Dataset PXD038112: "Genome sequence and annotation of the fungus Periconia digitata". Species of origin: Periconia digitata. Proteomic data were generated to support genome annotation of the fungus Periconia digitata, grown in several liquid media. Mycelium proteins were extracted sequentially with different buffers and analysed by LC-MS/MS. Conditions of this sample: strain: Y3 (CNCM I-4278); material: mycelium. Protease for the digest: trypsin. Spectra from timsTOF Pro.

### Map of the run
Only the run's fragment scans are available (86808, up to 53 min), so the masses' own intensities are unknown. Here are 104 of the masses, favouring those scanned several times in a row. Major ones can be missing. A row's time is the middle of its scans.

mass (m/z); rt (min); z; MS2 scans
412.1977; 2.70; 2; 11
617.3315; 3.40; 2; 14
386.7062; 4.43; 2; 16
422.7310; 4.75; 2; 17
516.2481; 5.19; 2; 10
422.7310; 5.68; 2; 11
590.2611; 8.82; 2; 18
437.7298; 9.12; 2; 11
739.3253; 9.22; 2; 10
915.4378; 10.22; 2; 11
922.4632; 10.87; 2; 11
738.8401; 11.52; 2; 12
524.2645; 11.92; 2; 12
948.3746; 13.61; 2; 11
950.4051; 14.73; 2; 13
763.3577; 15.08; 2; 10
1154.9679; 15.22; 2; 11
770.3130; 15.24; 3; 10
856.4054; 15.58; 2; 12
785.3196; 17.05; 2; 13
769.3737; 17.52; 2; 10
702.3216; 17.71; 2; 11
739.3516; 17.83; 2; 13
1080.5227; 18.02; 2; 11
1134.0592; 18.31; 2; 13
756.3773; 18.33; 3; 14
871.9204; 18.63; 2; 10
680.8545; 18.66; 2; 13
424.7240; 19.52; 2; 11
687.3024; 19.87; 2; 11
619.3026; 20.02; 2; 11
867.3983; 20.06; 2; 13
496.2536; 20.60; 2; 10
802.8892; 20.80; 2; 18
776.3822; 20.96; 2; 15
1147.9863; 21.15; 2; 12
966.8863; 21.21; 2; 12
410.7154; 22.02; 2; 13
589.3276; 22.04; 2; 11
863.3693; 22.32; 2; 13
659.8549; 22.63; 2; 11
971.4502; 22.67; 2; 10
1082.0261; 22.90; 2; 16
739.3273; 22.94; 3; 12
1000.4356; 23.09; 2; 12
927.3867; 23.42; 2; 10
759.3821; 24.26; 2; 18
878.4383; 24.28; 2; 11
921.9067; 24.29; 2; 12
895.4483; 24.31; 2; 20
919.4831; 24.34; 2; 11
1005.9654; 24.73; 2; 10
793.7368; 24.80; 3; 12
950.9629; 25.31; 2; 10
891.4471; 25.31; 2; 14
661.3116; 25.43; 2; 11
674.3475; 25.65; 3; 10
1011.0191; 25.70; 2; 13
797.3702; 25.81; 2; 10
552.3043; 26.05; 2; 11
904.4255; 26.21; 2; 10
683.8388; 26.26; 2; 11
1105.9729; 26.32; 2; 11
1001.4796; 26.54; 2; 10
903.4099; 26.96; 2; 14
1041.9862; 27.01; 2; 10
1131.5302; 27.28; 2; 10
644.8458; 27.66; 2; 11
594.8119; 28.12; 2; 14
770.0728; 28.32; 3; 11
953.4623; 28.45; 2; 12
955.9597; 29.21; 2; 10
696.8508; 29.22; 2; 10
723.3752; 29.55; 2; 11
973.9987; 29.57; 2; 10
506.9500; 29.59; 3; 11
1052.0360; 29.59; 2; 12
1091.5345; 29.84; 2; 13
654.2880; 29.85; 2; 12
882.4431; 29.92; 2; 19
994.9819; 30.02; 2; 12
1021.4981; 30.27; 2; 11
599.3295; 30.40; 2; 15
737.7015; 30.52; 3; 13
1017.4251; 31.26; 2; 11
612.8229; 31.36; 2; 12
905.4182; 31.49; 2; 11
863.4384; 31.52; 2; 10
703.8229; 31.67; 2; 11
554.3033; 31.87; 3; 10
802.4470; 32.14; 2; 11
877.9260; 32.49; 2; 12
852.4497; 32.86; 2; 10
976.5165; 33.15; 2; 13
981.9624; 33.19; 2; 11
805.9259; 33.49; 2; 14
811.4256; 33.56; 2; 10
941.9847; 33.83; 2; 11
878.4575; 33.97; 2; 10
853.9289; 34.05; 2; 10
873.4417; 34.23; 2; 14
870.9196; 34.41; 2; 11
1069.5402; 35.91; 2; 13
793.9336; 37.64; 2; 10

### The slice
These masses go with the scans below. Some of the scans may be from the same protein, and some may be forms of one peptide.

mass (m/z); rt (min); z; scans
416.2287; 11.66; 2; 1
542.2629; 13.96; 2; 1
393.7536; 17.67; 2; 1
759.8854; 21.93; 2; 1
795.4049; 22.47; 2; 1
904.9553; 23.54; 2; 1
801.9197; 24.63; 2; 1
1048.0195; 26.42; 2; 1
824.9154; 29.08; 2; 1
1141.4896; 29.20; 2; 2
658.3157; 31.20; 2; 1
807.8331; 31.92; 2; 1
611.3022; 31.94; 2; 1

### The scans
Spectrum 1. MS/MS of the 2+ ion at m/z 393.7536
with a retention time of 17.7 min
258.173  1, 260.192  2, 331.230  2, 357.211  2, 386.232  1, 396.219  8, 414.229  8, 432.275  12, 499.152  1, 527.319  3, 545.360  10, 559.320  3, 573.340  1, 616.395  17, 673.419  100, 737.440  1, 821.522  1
Fragment annotation: 260.192 (y2), 331.230 (y3), 357.211 (internal AITA), 432.275 (y4), 527.319 (b6), 545.360 (y5), 616.395 (y6), 673.419 (y7)
Assignment: IGAITAIK
Certainty: confident, 99%
From: Mitochondrial import inner membrane translocase subunit tim17 (PDIGIT_LOCUS4731, A0A9W4XH37)

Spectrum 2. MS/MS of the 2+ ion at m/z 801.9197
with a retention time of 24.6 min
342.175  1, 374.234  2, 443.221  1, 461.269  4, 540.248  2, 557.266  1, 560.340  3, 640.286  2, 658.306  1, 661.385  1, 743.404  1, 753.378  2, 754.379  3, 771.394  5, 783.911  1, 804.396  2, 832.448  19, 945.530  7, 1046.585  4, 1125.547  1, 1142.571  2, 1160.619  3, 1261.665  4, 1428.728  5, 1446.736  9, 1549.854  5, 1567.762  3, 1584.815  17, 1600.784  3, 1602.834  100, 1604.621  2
Fragment annotation: 342.175 (b5), 374.234 (y4), 443.221 (b6), 461.269 (y5), 557.266 (b7), 560.340 (y6), 658.306 (b8), 661.385 (y7), 743.404 (a9), 753.378 (b9-H2O), 771.394 (b9), 832.448 (y9), 945.530 (y10), 1046.585 (y11), 1125.547 (b13-NH3), 1142.571 (b13), 1160.619 (y12), 1261.665 (y13), 1428.728 (y16-H2O), 1446.736 (y16), 1602.834 (precursor)
Assignment: GVGGATNTLGNTVSGLGK
Certainty: confident, 99%
From: Uncharacterized protein (PDIGIT_LOCUS13473, A0A9W4UP27)

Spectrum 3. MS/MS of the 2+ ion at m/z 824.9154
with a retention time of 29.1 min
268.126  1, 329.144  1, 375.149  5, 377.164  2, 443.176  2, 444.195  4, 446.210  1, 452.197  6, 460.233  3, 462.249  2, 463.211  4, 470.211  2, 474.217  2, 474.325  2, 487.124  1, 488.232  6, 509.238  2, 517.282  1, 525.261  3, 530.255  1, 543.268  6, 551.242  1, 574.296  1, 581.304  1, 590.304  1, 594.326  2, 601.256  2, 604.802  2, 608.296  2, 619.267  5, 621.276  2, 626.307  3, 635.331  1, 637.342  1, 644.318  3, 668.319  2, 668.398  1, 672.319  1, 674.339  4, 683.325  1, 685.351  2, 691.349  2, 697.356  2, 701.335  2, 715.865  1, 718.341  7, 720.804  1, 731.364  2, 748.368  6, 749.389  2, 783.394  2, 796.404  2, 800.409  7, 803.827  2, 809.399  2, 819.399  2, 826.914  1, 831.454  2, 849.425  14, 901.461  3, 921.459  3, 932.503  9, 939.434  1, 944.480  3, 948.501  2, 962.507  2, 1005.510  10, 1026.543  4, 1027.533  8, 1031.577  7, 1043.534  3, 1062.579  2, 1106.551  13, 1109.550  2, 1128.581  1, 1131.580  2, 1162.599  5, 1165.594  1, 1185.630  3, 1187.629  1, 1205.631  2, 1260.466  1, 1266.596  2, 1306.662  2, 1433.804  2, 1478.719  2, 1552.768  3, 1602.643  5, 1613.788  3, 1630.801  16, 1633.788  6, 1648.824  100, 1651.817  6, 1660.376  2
Fragment annotation: 375.149 (internal GDTT), 525.261 (b6-H2O), 543.268 (b6), 594.326 (y13-H2O^2), 626.307 (b7-H2O), 644.318 (b7), 674.339 (y7-NH3), 683.325 (b8-H2O), 691.349 (y7), 701.335 (b8), 731.364 (y8-NH3), 748.368 (y8), 796.404 (y17^2), 800.409 (b9), 849.425 (y9), 901.461 (b10), 948.501 (y10), 1005.510 (y11), 1106.551 (y12), 1128.581 (b13), 1185.630 (b14), 1187.629 (y13-H2O), 1205.631 (y13), 1306.662 (y14), 1478.719 (y16), 1648.824 (precursor)
Assignment: GLGDTVTGVTGGLGDTTK
Certainty: confident, 99%
From: Uncharacterized protein (PDIGIT_LOCUS13473, A0A9W4UP27)

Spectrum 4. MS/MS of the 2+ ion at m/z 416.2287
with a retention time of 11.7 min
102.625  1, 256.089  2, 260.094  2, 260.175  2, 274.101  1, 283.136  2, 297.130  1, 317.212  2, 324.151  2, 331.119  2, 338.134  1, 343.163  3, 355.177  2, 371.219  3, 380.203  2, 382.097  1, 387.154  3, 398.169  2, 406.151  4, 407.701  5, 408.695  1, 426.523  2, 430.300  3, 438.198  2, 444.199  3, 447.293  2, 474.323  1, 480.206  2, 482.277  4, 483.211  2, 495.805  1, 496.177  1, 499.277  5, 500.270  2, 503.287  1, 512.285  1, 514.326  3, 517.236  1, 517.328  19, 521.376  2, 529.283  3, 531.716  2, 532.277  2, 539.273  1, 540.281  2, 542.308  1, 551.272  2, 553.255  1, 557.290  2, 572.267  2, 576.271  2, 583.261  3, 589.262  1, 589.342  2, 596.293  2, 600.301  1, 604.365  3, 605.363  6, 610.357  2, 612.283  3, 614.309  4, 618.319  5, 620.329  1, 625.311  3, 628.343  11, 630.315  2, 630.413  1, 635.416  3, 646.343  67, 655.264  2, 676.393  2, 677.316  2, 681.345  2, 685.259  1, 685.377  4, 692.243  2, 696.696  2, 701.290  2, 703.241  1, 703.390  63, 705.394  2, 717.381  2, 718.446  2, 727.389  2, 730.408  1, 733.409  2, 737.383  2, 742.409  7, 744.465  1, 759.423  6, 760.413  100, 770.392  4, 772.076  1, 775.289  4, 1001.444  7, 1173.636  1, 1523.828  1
Fragment annotation: 256.089 (internal GES-H2O), 274.101 (internal GES), 317.212 (y3), 331.119 (internal GGES), 430.300 (y4), 517.328 (y5), 572.267 (b7), 685.377 (y7-H2O), 703.390 (y7), 742.409 (y8-H2O), 760.413 (y8)
Assignment: AGGESLGIK
Certainty: likely, 80%
From: Uncharacterized protein (PDIGIT_LOCUS13473, A0A9W4UP27), if the peptide is right

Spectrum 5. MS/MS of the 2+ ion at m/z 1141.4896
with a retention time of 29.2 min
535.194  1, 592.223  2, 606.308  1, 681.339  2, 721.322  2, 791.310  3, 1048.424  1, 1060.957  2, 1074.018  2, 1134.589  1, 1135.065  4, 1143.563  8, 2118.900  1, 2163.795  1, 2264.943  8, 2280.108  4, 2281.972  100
Fragment annotation: none made
Assignment: unassigned

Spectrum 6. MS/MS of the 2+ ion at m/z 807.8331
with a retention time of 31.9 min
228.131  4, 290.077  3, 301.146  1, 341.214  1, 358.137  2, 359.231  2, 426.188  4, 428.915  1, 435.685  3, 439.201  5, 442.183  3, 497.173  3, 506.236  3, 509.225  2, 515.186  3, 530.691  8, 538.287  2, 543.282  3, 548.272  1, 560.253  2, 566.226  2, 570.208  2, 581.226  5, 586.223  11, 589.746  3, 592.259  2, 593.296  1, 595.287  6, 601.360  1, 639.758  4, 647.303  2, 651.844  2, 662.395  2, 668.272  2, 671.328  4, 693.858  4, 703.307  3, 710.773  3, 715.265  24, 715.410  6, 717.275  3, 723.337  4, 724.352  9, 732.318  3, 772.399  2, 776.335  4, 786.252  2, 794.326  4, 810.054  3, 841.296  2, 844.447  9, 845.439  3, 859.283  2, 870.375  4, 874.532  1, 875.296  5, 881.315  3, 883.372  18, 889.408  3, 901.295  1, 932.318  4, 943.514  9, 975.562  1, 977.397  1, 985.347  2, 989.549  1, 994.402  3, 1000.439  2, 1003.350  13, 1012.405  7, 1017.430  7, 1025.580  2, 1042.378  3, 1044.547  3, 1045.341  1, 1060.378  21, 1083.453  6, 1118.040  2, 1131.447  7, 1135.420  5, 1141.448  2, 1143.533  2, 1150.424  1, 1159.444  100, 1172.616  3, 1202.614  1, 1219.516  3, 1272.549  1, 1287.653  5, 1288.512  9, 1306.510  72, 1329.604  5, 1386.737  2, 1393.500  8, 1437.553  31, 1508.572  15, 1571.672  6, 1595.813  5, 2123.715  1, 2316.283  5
Fragment annotation: none made
Assignment: no confident match

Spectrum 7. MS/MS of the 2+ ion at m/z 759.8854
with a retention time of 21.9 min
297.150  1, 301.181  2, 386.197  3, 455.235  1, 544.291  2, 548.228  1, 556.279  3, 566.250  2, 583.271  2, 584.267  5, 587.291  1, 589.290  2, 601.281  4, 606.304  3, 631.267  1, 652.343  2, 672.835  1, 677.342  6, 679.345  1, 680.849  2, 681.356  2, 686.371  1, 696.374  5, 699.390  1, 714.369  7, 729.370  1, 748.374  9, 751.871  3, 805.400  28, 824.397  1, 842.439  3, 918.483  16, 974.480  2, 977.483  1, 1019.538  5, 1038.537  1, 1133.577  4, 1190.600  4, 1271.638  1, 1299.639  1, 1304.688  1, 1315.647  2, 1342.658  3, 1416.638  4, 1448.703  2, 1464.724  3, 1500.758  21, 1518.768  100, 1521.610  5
Fragment annotation: 386.197 (b5), 583.271 (b7-H2O), 584.267 (b7-NH3), 587.291 (y13-NH3^2), 589.290 (y6-NH3), 601.281 (b7), 606.304 (y6), 652.343 (y14^2), 677.342 (y7), 680.849 (y15^2), 681.356 (y15^2 iso1), 696.374 (b8-H2O), 714.369 (b8), 748.374 (y8), 805.400 (y9), 842.439 (b10), 918.483 (y10), 1019.538 (y11), 1133.577 (y12), 1190.600 (y13), 1315.647 (b15), 1518.768 (precursor)
Assignment: ASGLGNTLGAASDTVGK
Certainty: confident, 99%
From: Uncharacterized protein (PDIGIT_LOCUS13473, A0A9W4UP27)

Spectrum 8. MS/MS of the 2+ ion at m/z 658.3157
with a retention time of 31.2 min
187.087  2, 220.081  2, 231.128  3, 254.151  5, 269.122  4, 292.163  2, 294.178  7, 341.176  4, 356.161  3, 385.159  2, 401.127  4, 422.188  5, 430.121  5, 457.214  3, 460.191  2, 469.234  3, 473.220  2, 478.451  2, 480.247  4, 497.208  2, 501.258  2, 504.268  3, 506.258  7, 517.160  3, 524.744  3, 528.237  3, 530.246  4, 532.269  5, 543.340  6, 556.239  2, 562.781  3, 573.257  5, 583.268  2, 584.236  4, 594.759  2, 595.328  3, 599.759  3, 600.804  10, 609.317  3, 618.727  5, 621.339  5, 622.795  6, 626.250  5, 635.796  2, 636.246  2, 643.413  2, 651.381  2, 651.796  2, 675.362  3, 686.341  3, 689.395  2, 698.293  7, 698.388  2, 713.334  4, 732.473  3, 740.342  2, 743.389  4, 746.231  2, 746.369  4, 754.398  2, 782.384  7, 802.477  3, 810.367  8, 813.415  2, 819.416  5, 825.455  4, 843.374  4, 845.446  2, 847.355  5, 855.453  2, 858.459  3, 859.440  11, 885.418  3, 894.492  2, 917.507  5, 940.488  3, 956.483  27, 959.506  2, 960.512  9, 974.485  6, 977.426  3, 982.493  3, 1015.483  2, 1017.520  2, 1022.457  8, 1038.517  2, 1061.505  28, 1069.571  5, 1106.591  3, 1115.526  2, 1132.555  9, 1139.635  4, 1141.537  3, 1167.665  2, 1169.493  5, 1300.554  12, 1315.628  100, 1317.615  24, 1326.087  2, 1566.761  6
Fragment annotation: 294.178 (y2), 497.208 (b4), 506.258 (y4), 600.804 (y10^2), 626.250 (b5), 782.384 (a7), 810.367 (b7), 819.416 (y7), 956.483 (y8), 1022.457 (b9), 1069.571 (y9), 1315.628 (precursor)
Assignment: DMIHEALPDFK
Certainty: confident, 99%
From: CMP/dCMP-type deaminase domain-containing protein (PDIGIT_LOCUS4026, A0A9W4UA66)

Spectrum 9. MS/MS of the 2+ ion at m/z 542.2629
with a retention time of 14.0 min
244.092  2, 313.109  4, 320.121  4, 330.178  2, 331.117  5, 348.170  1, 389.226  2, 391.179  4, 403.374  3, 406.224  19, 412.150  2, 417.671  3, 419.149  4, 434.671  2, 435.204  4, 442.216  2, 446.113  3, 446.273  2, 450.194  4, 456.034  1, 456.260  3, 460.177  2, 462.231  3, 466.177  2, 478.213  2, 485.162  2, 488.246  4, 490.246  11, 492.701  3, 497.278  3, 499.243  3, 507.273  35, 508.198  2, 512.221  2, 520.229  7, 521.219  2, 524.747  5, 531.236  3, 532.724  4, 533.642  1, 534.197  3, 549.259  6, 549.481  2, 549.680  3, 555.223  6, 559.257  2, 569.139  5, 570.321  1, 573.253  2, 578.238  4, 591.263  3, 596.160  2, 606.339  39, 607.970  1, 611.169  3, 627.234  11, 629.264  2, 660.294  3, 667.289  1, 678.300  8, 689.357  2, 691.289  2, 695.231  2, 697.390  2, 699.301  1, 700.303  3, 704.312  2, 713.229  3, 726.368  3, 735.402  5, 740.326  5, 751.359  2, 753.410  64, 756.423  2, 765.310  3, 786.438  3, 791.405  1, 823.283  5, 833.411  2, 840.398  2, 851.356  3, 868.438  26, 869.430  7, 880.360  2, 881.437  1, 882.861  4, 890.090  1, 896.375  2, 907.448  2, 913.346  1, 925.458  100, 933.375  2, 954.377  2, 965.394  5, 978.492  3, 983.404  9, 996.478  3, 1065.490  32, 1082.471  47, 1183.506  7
Fragment annotation: 244.092 (internal AGD), 313.109 (b4-H2O), 320.121 (internal GDF), 331.117 (b4), 406.224 (y4), 460.177 (b5-H2O), 490.246 (y5-NH3), 507.273 (y5), 559.257 (b6-H2O), 606.339 (y6), 660.294 (b7-H2O), 678.300 (b7), 735.402 (y7-H2O), 753.410 (y7), 868.438 (y8), 907.448 (y9-H2O), 925.458 (y9), 978.492 (y10-H2O), 996.478 (y10)
Assignment: SAGDFVTGTTK
Certainty: confident, 99%
From: Uncharacterized protein (PDIGIT_LOCUS13473, A0A9W4UP27)

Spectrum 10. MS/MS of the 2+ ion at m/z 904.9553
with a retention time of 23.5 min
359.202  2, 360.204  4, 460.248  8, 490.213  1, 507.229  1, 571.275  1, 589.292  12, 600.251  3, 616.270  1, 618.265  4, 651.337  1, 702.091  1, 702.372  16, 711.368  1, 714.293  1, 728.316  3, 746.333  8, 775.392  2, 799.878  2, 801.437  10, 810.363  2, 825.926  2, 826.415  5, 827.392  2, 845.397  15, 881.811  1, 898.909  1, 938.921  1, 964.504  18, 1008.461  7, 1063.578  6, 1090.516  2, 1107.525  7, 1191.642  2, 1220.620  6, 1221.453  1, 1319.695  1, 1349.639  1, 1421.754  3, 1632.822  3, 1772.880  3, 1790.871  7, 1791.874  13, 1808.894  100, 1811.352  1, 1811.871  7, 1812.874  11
Fragment annotation: 359.202 (y3), 460.248 (y4), 490.213 (b5), 571.275 (y5-H2O), 589.292 (y5), 600.251 (b6-H2O), 618.265 (b6), 651.337 (y11-H2O^2), 702.372 (y6), 728.316 (b7-H2O), 746.333 (b7), 775.392 (y13^2), 801.437 (y7), 825.926 (y14^2), 827.392 (b8-H2O), 845.397 (b8), 964.504 (y8), 1008.461 (b9), 1063.578 (y9), 1090.516 (b10-NH3), 1107.525 (b10), 1191.642 (y10), 1220.620 (b11), 1319.695 (y11), 1349.639 (b12), 1632.822 (y14-H2O), 1808.894 (precursor)
Assignment: ASTETQQVYVIETPSR
Certainty: confident, 99%
From: CMP/dCMP-type deaminase domain-containing protein (PDIGIT_LOCUS4026, A0A9W4UA66)

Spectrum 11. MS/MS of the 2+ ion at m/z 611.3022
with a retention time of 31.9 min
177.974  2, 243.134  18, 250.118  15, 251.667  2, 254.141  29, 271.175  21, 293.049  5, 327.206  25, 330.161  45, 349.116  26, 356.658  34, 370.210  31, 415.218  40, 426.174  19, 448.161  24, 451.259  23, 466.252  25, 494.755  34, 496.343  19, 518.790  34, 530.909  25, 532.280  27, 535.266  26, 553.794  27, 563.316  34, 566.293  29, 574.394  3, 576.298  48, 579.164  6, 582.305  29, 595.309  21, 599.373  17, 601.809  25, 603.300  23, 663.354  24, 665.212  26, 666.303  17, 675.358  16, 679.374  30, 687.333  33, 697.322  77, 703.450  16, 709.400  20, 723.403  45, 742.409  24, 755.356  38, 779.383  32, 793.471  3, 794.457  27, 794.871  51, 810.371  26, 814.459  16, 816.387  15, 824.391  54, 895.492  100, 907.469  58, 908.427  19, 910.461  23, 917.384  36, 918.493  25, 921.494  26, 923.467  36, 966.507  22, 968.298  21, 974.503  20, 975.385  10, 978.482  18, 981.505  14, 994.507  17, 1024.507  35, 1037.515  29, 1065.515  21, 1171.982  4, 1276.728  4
Fragment annotation: none made
Assignment: none found

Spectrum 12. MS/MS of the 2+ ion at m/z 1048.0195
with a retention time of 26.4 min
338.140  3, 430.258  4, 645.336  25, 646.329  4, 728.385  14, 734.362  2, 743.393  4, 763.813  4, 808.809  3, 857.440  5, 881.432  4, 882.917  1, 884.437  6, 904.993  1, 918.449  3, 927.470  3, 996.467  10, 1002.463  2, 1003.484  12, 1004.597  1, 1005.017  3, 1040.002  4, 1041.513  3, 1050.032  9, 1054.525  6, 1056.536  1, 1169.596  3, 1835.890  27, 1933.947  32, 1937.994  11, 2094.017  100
Fragment annotation: 338.140 (b3), 430.258 (y5), 645.336 (b6), 728.385 (y9), 857.440 (y10), 882.917 (b18^2), 918.449 (b19^2), 1003.484 (b21^2), 1041.513 (y12), 1054.525 (b10), 1169.596 (y13), 1835.890 (b19)
Assignment: HEAPPLPPSQPSEPSGGVAVAA
Certainty: probable, 90%
From: Mitochondrial import inner membrane translocase subunit tim17 (PDIGIT_LOCUS4731, A0A9W4XH37)

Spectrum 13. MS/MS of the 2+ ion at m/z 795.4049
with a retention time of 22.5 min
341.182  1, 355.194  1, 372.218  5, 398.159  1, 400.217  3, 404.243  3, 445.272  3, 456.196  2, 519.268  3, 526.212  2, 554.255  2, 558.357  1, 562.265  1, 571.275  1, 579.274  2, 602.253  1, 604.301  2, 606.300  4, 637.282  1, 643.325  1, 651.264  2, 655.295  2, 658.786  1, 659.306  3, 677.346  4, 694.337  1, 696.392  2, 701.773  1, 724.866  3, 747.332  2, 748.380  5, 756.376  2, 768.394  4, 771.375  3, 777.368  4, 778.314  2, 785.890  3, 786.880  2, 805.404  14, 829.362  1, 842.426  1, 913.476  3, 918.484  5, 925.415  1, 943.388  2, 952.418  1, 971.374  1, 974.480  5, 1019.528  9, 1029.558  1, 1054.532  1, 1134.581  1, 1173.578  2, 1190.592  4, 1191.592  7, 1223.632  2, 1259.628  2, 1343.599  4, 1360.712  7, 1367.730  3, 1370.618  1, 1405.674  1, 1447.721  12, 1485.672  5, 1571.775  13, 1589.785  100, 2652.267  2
Compared with scan 7, the neutral mass is about 71.04 Da heavier. Shared peaks include that scan's y6, y7, y8, y9, y10, y11 and y13. Moved by the same mass: that scan's b10 to 913.476 (b11 here).
Fragment annotation: 400.217 (b5), 404.243 (y4), 519.268 (y5), 554.255 (b7-NH3), 571.275 (b7), 606.300 (y6), 643.325 (y14-H2O^2), 655.295 (b8-NH3), 677.346 (y7), 748.380 (y8), 768.394 (b9-NH3), 786.880 (precursor-NH3^2), 805.404 (y9), 842.426 (b10), 913.476 (b11), 918.484 (y10), 1019.528 (y11), 1054.532 (b13-NH3), 1173.578 (y13-NH3), 1190.592 (y13), 1360.712 (y15), 1447.721 (y16)
Assignment: AASGLGNTLGAASDTVGK
Certainty: confident, 99%
From: Uncharacterized protein (PDIGIT_LOCUS13473, A0A9W4UP27)

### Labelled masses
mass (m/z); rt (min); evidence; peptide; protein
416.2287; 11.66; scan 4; AGGESLGIK (uncertain); Uncharacterized protein (A0A9W4UP27), if the peptide is right
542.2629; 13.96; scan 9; SAGDFVTGTTK; Uncharacterized protein (A0A9W4UP27)
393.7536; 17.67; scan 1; IGAITAIK; Mitochondrial import inner membrane translocase subunit tim17 (A0A9W4XH37)
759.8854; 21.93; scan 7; ASGLGNTLGAASDTVGK; Uncharacterized protein (A0A9W4UP27)
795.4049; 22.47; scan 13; AASGLGNTLGAASDTVGK; Uncharacterized protein (A0A9W4UP27)
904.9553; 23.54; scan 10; ASTETQQVYVIETPSR; CMP/dCMP-type deaminase domain-containing protein (A0A9W4UA66)
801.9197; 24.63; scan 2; GVGGATNTLGNTVSGLGK; Uncharacterized protein (A0A9W4UP27)
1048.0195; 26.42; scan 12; HEAPPLPPSQPSEPSGGVAVAA; Mitochondrial import inner membrane translocase subunit tim17 (A0A9W4XH37)
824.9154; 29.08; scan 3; GLGDTVTGVTGGLGDTTK; Uncharacterized protein (A0A9W4UP27)
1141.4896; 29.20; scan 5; no label; -
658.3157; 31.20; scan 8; DMIHEALPDFK; CMP/dCMP-type deaminase domain-containing protein (A0A9W4UA66)
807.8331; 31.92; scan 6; no label; -
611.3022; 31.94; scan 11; no label; -

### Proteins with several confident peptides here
- Scans 1 and 12: 2 peptides of Mitochondrial import inner membrane translocase subunit tim17 (PDIGIT_LOCUS4731, A0A9W4XH37). These scans cover residues 25-32 and 119-140 of its 140 residues.
- Scans 2, 3, 7, 9 and 13: 5 peptides of Uncharacterized protein (PDIGIT_LOCUS13473, A0A9W4UP27). These scans cover residues 137-201 of its 220 residues. Scan 4 may belong here too.
- Scans 8 and 10: 2 peptides of CMP/dCMP-type deaminase domain-containing protein (PDIGIT_LOCUS4026, A0A9W4UA66). These scans cover residues 27-42 and 49-59 of its 451 residues.